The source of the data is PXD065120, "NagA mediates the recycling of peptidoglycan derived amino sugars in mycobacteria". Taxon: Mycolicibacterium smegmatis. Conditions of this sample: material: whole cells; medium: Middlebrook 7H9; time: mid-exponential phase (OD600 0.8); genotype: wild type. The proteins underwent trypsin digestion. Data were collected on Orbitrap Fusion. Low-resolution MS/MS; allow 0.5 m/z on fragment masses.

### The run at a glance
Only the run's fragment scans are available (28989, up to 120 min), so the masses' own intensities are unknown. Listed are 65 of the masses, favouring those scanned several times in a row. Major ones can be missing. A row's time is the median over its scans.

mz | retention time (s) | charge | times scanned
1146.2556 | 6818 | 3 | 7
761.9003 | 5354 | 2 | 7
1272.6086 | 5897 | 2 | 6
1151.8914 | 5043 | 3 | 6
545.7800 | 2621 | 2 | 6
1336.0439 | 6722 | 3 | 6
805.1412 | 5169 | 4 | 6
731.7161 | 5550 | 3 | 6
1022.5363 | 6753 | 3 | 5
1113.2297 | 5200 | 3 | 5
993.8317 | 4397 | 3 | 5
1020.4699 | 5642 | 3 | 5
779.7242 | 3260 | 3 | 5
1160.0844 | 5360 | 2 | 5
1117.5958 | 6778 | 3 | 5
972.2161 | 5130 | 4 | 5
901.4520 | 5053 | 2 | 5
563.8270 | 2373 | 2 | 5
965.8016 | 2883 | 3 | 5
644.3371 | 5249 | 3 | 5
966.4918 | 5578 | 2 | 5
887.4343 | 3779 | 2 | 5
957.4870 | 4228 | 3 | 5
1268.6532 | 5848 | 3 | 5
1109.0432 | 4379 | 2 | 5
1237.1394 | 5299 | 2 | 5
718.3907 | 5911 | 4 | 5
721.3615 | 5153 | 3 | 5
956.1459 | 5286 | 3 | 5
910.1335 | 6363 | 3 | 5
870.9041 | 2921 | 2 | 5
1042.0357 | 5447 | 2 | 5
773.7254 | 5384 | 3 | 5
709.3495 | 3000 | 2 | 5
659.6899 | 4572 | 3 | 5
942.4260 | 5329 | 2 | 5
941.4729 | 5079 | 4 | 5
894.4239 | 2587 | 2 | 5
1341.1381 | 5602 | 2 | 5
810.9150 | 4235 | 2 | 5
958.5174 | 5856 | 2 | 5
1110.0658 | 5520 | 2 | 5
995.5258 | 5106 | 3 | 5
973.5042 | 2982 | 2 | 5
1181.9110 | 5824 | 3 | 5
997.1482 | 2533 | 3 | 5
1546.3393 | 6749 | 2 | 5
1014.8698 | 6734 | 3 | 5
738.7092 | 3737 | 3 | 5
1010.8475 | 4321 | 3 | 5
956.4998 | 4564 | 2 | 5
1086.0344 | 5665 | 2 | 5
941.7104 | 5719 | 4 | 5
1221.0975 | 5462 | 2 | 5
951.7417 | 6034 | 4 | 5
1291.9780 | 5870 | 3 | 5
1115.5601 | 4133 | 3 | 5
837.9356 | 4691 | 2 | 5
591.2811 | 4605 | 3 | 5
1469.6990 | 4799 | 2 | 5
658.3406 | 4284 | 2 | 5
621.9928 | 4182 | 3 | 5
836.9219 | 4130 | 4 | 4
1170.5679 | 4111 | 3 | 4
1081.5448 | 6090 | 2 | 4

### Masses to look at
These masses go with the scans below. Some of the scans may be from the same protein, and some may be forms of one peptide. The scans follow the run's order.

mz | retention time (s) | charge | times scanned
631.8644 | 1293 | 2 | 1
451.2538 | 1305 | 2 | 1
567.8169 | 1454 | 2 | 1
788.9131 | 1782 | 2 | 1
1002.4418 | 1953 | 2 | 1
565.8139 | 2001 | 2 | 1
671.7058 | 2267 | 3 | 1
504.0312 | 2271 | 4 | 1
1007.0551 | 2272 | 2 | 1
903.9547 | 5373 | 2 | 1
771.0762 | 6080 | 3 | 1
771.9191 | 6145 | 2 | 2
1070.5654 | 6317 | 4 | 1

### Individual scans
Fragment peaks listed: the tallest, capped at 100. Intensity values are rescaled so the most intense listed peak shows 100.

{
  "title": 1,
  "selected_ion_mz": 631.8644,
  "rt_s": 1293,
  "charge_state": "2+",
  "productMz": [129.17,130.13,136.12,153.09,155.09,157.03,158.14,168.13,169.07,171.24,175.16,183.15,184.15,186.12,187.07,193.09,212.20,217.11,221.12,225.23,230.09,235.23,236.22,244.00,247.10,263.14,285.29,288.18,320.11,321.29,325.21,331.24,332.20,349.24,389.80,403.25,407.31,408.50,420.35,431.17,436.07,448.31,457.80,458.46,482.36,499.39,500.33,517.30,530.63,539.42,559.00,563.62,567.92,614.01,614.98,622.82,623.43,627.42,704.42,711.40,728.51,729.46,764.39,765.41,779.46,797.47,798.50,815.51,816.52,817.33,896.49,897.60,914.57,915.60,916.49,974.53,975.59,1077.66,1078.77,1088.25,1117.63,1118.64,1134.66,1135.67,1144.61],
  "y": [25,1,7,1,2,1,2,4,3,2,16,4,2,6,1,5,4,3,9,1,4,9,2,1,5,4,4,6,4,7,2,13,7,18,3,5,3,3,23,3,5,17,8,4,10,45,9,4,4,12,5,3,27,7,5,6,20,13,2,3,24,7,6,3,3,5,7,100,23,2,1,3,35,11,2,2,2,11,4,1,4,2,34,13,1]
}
First choice: KGYVSTKPNIR
Match confidence: 99%
Not ruled out: none in contention
Matched peaks: 136.12 (immonium Y), 168.13 (b2-H2O), 175.16 (y1), 186.12 (b2), 288.18 (y2), 321.29 (a3), 331.24 (b3-H2O), 349.24 (b3), 420.35 (a4), 431.17 (b4-NH3), 448.31 (b4), 457.80 (y8^2), 482.36 (y4-NH3), 499.39 (y4), 500.33 (y4 M+1), 517.30 (b5-H2O), 539.42 (y9^2), 567.92 (y10^2), 627.42 (y5), 711.40 (y6-NH3), 728.51 (y6), 729.46 (y6 M+1), 764.39 (b7), 765.41 (b7 M+1), 797.47 (y7-H2O), 798.50 (y7-NH3), 815.51 (y7), 816.52 (y7 M+1), 897.60 (y8-NH3), 914.57 (y8), 915.60 (y8 M+1), 975.59 (b9), 1077.66 (y9), 1078.77 (y9 M+1), 1117.63 (y10-NH3), 1118.64 (y10-NH3 M+1), 1134.66 (y10), 1135.67 (y10 M+1)

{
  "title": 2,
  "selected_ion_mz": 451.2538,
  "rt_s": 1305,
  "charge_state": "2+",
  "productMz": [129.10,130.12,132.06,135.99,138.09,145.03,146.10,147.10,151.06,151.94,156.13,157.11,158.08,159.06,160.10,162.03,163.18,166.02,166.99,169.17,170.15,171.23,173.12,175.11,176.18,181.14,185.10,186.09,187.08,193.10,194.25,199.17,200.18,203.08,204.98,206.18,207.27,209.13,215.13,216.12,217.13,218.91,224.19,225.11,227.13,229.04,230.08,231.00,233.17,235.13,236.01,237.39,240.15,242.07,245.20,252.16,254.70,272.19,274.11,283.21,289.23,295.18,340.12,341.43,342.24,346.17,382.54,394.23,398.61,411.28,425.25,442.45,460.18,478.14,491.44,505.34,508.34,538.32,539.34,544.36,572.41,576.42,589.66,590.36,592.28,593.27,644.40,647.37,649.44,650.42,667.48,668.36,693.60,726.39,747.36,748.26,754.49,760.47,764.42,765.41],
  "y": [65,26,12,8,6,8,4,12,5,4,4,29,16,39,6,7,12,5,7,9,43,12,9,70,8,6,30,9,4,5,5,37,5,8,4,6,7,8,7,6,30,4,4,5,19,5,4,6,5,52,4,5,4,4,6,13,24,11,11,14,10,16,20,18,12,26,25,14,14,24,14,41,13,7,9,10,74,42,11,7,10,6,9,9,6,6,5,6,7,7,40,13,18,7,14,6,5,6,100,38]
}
First choice: HPELLHR
Match confidence: 99%
Not ruled out: none in contention
Matched peaks: 157.11 (y1-H2O), 175.11 (y1), 217.13 (b2-H2O), 235.13 (b2), 295.18 (y2-NH3), 346.17 (b3-H2O), 425.25 (y3), 442.45 (precursor-H2O^2), 538.32 (y4), 539.34 (y4 M+1), 590.36 (b5), 649.44 (y5-H2O), 667.48 (y5), 668.36 (y5 M+1), 764.42 (y6), 765.41 (y6 M+1)

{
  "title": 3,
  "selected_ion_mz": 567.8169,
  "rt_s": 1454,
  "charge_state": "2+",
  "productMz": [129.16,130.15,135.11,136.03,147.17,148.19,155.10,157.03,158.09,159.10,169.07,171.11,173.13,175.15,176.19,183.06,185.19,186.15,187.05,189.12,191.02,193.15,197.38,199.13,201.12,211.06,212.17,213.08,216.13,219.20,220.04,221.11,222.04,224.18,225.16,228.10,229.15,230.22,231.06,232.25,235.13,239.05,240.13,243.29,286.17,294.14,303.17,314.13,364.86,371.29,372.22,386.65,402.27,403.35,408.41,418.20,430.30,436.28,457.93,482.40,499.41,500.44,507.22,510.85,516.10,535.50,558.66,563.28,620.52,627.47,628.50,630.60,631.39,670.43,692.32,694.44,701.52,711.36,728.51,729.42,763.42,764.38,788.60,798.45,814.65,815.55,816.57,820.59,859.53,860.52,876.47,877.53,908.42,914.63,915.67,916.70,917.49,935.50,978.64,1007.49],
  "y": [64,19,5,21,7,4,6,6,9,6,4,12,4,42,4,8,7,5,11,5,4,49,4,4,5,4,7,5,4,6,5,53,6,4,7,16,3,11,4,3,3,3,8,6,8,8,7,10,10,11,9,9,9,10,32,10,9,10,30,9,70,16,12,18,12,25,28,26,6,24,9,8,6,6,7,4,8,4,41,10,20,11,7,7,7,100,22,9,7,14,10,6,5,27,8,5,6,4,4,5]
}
Compared with scan 1, this peptide measures about 128.10 Da lighter. The peaks in common include scan 1's y1, y4, y5, y6, y7, y8 and y8^2. Moved by the same mass: scan 1's b3 to 221.11 (b2 here).
First choice: GYVSTKPNIR
Match confidence: 99%
Not ruled out: none in contention
Matched peaks: 136.03 (immonium Y), 175.15 (y1), 193.15 (a2), 221.11 (b2), 364.86 (y6^2), 402.27 (y3), 408.41 (y7^2), 457.93 (y8^2), 499.41 (y4), 500.44 (y4 M+1), 627.47 (y5), 628.50 (y5 M+1), 728.51 (y6), 729.42 (y6 M+1), 815.55 (y7), 816.57 (y7 M+1), 914.63 (y8), 915.67 (y8 M+1)

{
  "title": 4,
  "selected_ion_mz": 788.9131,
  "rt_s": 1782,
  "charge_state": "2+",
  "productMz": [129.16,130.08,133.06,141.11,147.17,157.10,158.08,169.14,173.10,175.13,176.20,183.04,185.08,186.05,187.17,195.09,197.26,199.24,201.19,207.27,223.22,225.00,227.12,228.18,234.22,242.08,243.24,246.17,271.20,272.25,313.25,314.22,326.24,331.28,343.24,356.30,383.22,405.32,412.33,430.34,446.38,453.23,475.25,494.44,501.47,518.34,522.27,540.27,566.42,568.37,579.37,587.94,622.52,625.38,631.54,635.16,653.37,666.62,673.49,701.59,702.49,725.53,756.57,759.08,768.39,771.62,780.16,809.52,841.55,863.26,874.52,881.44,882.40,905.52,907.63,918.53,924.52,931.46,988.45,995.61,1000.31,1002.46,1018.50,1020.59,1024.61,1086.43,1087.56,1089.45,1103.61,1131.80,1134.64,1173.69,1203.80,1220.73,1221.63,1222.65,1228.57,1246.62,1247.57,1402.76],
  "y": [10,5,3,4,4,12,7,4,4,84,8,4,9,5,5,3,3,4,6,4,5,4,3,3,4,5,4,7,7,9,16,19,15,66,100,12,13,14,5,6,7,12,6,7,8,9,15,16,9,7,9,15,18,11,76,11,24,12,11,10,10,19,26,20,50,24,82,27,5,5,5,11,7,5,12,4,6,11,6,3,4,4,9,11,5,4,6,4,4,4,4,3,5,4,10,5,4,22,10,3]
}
First choice: LSDSHLDIHIDRR
Match confidence: 99%
Not ruled out: none in contention
Matched peaks: 157.10 (y1-H2O), 173.10 (a2), 175.13 (y1), 201.19 (b2), 313.25 (y2-H2O), 314.22 (y2-NH3), 331.28 (y2), 405.32 (y6^2), 446.38 (y3), 522.27 (b5-H2O), 540.27 (b5), 566.42 (b10^2), 587.94 (y9^2), 622.52 (y10-H2O^2), 625.38 (a6), 631.54 (y10^2), 653.37 (b6), 768.39 (b7), 780.16 (precursor-H2O^2), 809.52 (y6), 881.44 (b8), 882.40 (b8 M+1), 924.52 (y7), 1018.50 (b9), 1020.59 (y8-NH3), 1103.61 (a10), 1228.57 (b11-H2O), 1246.62 (b11), 1247.57 (b11 M+1), 1402.76 (b12)

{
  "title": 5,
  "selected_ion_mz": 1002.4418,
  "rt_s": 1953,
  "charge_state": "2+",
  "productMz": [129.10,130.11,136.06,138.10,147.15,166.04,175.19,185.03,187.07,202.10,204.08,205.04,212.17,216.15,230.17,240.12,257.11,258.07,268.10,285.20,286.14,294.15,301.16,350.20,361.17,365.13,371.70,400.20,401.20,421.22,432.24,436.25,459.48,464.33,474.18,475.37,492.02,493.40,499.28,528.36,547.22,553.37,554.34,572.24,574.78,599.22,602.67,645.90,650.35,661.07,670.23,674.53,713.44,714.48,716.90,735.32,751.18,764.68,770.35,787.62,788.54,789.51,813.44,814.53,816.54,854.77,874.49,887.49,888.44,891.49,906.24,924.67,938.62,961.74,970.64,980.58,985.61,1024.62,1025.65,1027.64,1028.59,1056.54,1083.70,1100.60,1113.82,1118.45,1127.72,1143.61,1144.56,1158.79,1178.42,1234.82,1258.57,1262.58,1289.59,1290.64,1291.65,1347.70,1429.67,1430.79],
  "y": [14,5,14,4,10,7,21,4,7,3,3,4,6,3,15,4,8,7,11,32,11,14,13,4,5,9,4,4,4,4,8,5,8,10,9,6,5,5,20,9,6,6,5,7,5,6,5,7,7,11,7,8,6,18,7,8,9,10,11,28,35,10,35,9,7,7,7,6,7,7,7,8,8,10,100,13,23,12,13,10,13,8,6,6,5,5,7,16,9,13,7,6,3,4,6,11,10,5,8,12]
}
First choice: VRQDAGADGDASFGEYAM(ox)K
Match confidence: 99%
Not ruled out: none in contention
Matched peaks: 129.10 (y1-H2O), 136.06 (immonium Y), 147.15 (y1), 294.15 (y2), 365.13 (y3), 499.28 (b4), 528.36 (y4), 553.37 (b5-NH3), 714.48 (y6), 813.44 (b8), 814.53 (b8 M+1), 985.61 (b10), 1056.54 (b11), 1143.61 (b12), 1144.56 (b12 M+1), 1289.59 (y12-NH3), 1290.64 (b13), 1291.65 (b13 M+1), 1347.70 (b14)

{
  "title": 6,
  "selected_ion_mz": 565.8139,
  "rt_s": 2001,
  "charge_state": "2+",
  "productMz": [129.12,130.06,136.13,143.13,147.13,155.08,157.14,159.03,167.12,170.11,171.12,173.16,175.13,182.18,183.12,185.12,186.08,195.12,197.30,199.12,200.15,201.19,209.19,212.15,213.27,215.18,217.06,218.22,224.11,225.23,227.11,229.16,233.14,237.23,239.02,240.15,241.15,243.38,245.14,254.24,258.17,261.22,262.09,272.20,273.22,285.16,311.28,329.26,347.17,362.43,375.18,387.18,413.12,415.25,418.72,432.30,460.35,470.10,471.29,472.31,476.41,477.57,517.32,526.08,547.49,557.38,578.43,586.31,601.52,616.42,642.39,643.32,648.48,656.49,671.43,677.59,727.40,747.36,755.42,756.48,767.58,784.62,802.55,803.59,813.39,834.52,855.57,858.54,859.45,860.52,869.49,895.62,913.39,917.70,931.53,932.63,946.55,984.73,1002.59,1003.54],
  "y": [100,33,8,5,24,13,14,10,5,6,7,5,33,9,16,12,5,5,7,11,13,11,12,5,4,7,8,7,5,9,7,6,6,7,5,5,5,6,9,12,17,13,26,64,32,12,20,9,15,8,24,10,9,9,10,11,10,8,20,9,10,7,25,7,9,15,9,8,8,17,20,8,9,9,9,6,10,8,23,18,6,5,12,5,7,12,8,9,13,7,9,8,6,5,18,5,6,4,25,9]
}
First choice: KAEWVGLAEK
Match confidence: 99%
Not ruled out: none in contention
Matched peaks: 129.12 (y1-H2O), 147.13 (y1), 159.03 (immonium W), 182.18 (b2-H2O), 183.12 (b2-NH3), 200.15 (b2), 258.17 (y2-H2O), 311.28 (b3-H2O), 329.26 (b3), 347.17 (y3), 460.35 (y4), 517.32 (y5), 586.31 (a5), 616.42 (y6), 671.43 (b6), 802.55 (y7), 803.59 (y7 M+1), 855.57 (b8), 931.53 (y8), 932.63 (y8 M+1), 1002.59 (y9), 1003.54 (y9 M+1)

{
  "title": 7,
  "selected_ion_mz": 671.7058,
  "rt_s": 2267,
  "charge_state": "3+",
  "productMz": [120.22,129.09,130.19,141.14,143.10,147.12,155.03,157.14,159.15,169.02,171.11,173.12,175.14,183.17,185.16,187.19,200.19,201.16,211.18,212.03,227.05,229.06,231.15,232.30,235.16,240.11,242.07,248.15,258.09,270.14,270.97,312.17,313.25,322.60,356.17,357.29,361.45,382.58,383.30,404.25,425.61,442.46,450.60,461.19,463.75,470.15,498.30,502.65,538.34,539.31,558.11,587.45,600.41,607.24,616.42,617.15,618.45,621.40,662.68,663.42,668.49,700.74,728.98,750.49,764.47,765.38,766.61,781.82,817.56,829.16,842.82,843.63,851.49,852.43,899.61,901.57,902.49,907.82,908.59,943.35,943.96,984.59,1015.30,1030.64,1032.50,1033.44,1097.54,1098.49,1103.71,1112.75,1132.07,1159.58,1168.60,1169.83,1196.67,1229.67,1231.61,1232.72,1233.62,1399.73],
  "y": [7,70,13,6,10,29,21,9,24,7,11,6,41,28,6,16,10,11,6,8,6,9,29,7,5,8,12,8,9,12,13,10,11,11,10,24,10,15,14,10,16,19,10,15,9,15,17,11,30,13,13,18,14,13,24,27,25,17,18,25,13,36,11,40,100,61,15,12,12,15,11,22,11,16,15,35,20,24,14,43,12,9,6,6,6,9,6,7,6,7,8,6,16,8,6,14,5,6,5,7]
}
Against scan 6, this peptide measures about 882.48 Da heavier. Shared peaks include that scan's b2. Moved by the same mass: that scan's y3 to 1229.67 (y10 here), y5 to 1399.73 (y12 here).
First choice: KAEWVGLAEKHPELLHR
Match confidence: 99%
Not ruled out: none in contention
Matched peaks: 159.15 (immonium W), 175.14 (y1), 183.17 (b2-NH3), 200.19 (b2), 258.09 (b4^2), 312.17 (y2), 498.30 (b4-NH3), 538.34 (y4), 539.31 (y4 M+1), 616.42 (b11-H2O^2), 700.74 (y12^2), 764.47 (y6), 765.38 (y6 M+1), 851.49 (b15^2), 901.57 (y7), 902.49 (y7 M+1), 907.82 (y15^2), 943.35 (y16^2), 984.59 (b9), 1112.75 (b10), 1229.67 (y10), 1231.61 (b11-H2O), 1232.72 (b11-NH3), 1233.62 (b11-NH3 M+1), 1399.73 (y12)

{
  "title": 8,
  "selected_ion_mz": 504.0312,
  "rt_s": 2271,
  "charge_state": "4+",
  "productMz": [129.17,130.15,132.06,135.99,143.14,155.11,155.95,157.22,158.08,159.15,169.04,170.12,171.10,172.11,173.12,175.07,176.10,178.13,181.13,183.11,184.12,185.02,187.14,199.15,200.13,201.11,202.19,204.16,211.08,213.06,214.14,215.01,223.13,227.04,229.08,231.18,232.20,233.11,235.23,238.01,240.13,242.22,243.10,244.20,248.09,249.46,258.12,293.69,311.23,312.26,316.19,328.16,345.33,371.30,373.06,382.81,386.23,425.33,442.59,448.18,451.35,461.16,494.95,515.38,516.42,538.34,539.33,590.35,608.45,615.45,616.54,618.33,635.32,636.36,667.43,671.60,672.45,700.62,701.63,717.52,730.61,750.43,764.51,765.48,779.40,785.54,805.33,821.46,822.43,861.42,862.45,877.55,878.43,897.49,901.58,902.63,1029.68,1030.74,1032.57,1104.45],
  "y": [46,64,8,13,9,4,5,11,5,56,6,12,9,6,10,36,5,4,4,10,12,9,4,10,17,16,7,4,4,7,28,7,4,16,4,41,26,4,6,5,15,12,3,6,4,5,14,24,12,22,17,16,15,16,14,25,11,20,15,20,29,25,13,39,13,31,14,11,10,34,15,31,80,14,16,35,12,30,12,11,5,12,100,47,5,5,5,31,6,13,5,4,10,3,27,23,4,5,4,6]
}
The same neutral mass as scan 7, at another charge and at about the same time. The peaks in common include scan 7's b2, b4^2, y1, y2, y4, y6, y7 and y12^2.
First choice: KAEWVGLAEKHPELLHR
Match confidence: 99%
Not ruled out: none in contention
Matched peaks: 159.15 (immonium W), 175.07 (y1), 200.13 (b2), 258.12 (b4^2), 311.23 (b3-H2O), 312.26 (y2), 382.81 (y6^2), 425.33 (y3), 451.35 (y7^2), 515.38 (y8^2 or b4), 538.34 (y4), 539.33 (y4 M+1), 615.45 (y10^2), 667.43 (y5), 671.60 (b6 or y11^2), 700.62 (y12^2), 764.51 (y6), 765.48 (y6 M+1), 901.58 (y7), 1029.68 (y8)

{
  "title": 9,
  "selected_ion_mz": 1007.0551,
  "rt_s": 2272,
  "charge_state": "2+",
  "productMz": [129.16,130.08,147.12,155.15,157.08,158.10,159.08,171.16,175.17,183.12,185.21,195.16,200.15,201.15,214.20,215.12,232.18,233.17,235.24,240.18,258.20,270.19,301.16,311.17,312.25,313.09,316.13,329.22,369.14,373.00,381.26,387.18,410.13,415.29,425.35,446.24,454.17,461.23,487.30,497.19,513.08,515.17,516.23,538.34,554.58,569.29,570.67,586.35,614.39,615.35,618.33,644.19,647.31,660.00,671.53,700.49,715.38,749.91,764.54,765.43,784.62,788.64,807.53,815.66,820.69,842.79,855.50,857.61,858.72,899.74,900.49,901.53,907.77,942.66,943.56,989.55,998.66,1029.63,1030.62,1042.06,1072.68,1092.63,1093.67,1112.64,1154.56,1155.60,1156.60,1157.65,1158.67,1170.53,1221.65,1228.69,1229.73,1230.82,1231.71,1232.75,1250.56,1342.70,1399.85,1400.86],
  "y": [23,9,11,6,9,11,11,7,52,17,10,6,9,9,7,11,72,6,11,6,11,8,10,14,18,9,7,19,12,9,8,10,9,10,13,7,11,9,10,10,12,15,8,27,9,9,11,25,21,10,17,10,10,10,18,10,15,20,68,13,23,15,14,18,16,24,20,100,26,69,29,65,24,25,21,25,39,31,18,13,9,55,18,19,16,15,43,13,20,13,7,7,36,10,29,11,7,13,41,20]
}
Same neutral mass as scan 8, in a different charge state and at about the same time. Recurring here: that scan's b2, y1, y3, y4, y6, y7, y8 and y12^2.
First choice: KAEWVGLAEKHPELLHR
Match confidence: 99%
Not ruled out: none in contention
Matched peaks: 158.10 (y1-NH3), 159.08 (immonium W), 175.17 (y1), 183.12 (b2-NH3), 200.15 (b2), 301.16 (a3), 311.17 (b3-H2O), 312.25 (y2 or b3-NH3), 329.22 (b3), 425.35 (y3), 487.30 (a4), 538.34 (y4), 586.35 (a5), 614.39 (b5), 615.35 (b5 M+1), 671.53 (b6), 700.49 (y12^2), 764.54 (y6), 765.43 (y6 M+1), 784.62 (b7), 855.50 (b8), 901.53 (y7), 907.77 (y15^2), 1029.63 (y8), 1030.62 (y8 M+1), 1112.64 (b10), 1158.67 (y9), 1221.65 (a11), 1229.73 (y10), 1230.82 (y10 M+1), 1231.71 (b11-H2O), 1232.75 (b11-H2O M+1), 1342.70 (y11), 1399.85 (y12), 1400.86 (y12 M+1)

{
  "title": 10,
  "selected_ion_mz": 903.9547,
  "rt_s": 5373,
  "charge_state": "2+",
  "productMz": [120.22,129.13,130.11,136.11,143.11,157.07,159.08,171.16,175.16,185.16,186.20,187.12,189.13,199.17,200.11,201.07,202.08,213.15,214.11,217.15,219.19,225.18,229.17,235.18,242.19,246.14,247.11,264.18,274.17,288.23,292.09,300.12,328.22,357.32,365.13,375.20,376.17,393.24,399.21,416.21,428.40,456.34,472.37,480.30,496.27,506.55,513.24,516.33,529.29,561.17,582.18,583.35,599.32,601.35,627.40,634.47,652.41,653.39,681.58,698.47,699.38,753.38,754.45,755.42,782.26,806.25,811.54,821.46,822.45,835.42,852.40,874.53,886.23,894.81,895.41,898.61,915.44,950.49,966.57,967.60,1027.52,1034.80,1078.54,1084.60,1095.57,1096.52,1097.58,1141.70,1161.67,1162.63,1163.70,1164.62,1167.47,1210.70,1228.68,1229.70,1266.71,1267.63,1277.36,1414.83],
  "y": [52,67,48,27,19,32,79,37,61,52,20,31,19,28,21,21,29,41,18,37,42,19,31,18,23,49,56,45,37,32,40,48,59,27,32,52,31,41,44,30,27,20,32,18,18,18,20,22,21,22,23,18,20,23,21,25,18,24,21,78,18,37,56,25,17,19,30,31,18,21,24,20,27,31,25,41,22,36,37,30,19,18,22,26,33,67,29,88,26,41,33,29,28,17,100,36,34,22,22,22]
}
First choice: QYTWSGGESLPELIAR
Match confidence: 99%
Not ruled out: none in contention
Matched peaks: 136.11 (immonium Y), 157.07 (y1-H2O), 159.08 (immonium W), 175.16 (y1), 246.14 (y2), 264.18 (a2), 274.17 (b2-H2O), 292.09 (b2), 365.13 (a3), 375.20 (b3-H2O), 393.24 (b3), 472.37 (y4), 601.35 (y5), 698.47 (y6), 699.38 (y6 M+1), 811.54 (y7), 894.81 (precursor-H2O^2), 898.61 (y8), 1027.52 (y9), 1084.60 (y10), 1141.70 (y11), 1210.70 (y12-H2O), 1228.68 (y12), 1229.70 (y12 M+1), 1414.83 (y13)

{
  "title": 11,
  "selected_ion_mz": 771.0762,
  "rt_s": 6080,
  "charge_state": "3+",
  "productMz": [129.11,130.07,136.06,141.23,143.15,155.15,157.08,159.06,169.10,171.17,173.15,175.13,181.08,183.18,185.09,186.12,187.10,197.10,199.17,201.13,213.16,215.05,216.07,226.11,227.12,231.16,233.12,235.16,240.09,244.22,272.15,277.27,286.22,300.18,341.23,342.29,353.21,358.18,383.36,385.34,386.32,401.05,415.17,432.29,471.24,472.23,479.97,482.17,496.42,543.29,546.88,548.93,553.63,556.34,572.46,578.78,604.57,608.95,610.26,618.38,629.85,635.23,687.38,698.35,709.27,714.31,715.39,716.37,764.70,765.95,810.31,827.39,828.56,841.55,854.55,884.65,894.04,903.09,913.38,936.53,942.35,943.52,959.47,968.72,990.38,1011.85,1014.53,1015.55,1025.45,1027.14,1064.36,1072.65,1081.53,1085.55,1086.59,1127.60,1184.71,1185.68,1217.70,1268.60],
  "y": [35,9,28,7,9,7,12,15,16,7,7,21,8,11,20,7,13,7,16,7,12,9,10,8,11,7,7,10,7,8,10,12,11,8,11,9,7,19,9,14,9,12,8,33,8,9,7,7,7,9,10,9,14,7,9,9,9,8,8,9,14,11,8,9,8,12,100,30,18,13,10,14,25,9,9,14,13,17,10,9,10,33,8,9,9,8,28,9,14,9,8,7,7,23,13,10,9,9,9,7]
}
First choice: SKAPTSDLIGDVLADLPADGVTR
Match confidence: 99%
Not ruled out: none in contention
Matched peaks: 157.08 (y1-H2O), 175.13 (y1), 199.17 (b2-NH3), 216.07 (b2), 358.18 (y3-NH3 or y7^2), 432.29 (y4), 472.23 (y9^2), 543.29 (b11^2), 572.46 (b6), 618.38 (y6), 687.38 (b7), 698.35 (y7-NH3), 715.39 (y7), 716.37 (y7 M+1), 828.56 (y8), 943.52 (y9), 1014.53 (y10), 1015.55 (y10 M+1), 1085.55 (b11), 1086.59 (b11 M+1), 1127.60 (y11), 1184.71 (b12)

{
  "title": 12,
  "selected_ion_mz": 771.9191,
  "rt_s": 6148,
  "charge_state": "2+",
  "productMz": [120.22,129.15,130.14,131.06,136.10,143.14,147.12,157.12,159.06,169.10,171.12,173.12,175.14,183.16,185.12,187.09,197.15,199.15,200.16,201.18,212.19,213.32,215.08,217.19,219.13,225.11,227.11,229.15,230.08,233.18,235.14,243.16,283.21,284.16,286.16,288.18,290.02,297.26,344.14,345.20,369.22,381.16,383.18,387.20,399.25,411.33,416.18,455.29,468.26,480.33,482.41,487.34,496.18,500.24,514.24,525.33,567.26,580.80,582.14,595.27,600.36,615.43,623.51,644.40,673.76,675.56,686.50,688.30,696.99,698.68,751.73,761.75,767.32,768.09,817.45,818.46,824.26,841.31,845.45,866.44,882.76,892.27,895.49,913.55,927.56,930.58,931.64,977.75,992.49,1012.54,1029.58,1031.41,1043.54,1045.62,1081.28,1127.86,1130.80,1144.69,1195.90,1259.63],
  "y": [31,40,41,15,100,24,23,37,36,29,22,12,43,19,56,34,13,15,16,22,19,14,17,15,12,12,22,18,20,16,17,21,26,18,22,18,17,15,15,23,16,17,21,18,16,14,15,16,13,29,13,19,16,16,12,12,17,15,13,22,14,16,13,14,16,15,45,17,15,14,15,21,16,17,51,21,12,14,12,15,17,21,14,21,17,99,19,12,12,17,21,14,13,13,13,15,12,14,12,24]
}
First choice: LGIDDVLMAQAAGIR
Match confidence: 99%
Not ruled out: none in contention
Matched peaks: 143.14 (a2), 157.12 (y1-H2O), 171.12 (b2), 175.14 (y1), 288.18 (y2), 345.20 (y3), 381.16 (b4-H2O), 399.25 (b4), 416.18 (y4), 487.34 (y5), 496.18 (b5-H2O), 514.24 (b5), 595.27 (b6-H2O), 615.43 (y6), 686.50 (y7), 817.45 (y8), 818.46 (y8 M+1), 913.55 (y9-NH3), 930.58 (y9), 931.64 (y9 M+1), 1012.54 (y10-NH3), 1029.58 (y10), 1144.69 (y11), 1259.63 (y12)

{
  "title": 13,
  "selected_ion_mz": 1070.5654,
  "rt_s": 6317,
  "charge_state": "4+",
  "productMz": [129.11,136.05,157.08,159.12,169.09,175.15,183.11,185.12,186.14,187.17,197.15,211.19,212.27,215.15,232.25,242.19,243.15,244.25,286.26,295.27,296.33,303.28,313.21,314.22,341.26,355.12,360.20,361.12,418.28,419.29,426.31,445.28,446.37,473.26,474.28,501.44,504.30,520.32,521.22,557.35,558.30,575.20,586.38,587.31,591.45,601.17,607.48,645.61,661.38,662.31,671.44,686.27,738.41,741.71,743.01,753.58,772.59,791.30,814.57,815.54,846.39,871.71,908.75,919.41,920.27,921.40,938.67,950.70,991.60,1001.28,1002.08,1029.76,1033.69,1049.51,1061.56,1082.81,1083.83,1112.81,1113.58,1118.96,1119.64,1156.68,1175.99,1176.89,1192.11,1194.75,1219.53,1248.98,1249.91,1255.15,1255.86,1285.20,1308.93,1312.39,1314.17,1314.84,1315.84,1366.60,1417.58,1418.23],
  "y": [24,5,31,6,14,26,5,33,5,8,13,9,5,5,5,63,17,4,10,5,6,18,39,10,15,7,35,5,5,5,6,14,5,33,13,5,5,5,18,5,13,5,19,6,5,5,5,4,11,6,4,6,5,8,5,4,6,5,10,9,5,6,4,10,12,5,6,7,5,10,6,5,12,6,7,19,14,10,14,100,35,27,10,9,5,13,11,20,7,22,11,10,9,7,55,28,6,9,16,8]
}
First choice: AIGVPVYLLPGNHDPLDASSVYTSALFVAERPDNVVVLDR
Match confidence: 99%
Not ruled out: none in contention
Matched peaks: 136.05 (immonium Y), 157.08 (a2 or y1-H2O), 175.15 (y1), 185.12 (b2), 242.19 (b3), 313.21 (a4), 341.26 (b4), 772.59 (b15^2), 814.57 (y7), 950.70 (y17^2), 1001.28 (y18^2), 1082.81 (y19^2), 1118.96 (y31^3), 1175.99 (y21^2), 1194.75 (b12), 1219.53 (y22^2), 1255.15 (y23^2), 1312.39 (y24^2), 1314.17 (y36^3), 1314.84 (b13-NH3), 1315.84 (b13-NH3 M+1), 1417.58 (y26^2)

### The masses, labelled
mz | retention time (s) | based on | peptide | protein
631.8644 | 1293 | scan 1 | KGYVSTKPNIR | 3'-phosphoadenosine 5'-phosphosulfate sulfotransferase (PAPS reductase)/FAD synthetase (I7G3E1)
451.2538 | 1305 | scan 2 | HPELLHR | 3'-phosphoadenosine 5'-phosphosulfate sulfotransferase (PAPS reductase)/FAD synthetase (I7G3E1)
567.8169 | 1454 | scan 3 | GYVSTKPNIR | 3'-phosphoadenosine 5'-phosphosulfate sulfotransferase (PAPS reductase)/FAD synthetase (I7G3E1)
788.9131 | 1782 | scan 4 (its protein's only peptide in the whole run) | LSDSHLDIHIDRR | tRNA threonylcarbamoyladenosine biosynthesis protein TsaE (A0QSR8) (rests on one peptide)
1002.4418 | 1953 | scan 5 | VRQDAGADGDASFGEYAM(ox)K | 3'-phosphoadenosine 5'-phosphosulfate sulfotransferase (PAPS reductase)/FAD synthetase (I7G3E1)
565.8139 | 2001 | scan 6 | KAEWVGLAEK | 3'-phosphoadenosine 5'-phosphosulfate sulfotransferase (PAPS reductase)/FAD synthetase (I7G3E1)
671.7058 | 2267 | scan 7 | KAEWVGLAEKHPELLHR | 3'-phosphoadenosine 5'-phosphosulfate sulfotransferase (PAPS reductase)/FAD synthetase (I7G3E1)
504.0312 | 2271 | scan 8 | KAEWVGLAEKHPELLHR | 3'-phosphoadenosine 5'-phosphosulfate sulfotransferase (PAPS reductase)/FAD synthetase (I7G3E1)
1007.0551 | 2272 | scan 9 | KAEWVGLAEKHPELLHR | 3'-phosphoadenosine 5'-phosphosulfate sulfotransferase (PAPS reductase)/FAD synthetase (I7G3E1)
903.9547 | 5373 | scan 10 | QYTWSGGESLPELIAR | 3'-phosphoadenosine 5'-phosphosulfate sulfotransferase (PAPS reductase)/FAD synthetase (I7G3E1)
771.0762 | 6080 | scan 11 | SKAPTSDLIGDVLADLPADGVTR | Nuclease SbcCD subunit D (A0R267)
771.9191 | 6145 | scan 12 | LGIDDVLMAQAAGIR | ffh
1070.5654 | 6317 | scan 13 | AIGVPVYLLPGNHDPLDASSVYTSALFVAERPDNVVVLDR | Nuclease SbcCD subunit D (A0R267)

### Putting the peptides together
- Scans 1, 2, 3, 5, 6, 7, 8, 9 and 10: 7 peptides of 3'-phosphoadenosine 5'-phosphosulfate sulfotransferase (PAPS reductase)/FAD synthetase (MSMEI_1210, I7G3E1). These scans cover residues 140-150, 196-212, 220-238 and 241-256 of its 302 residues.
- Scans 11 and 13: 2 peptides of Nuclease SbcCD subunit D (MSMEG_5004, A0R267). These scans cover residues 75-114 and 133-155 of its 384 residues.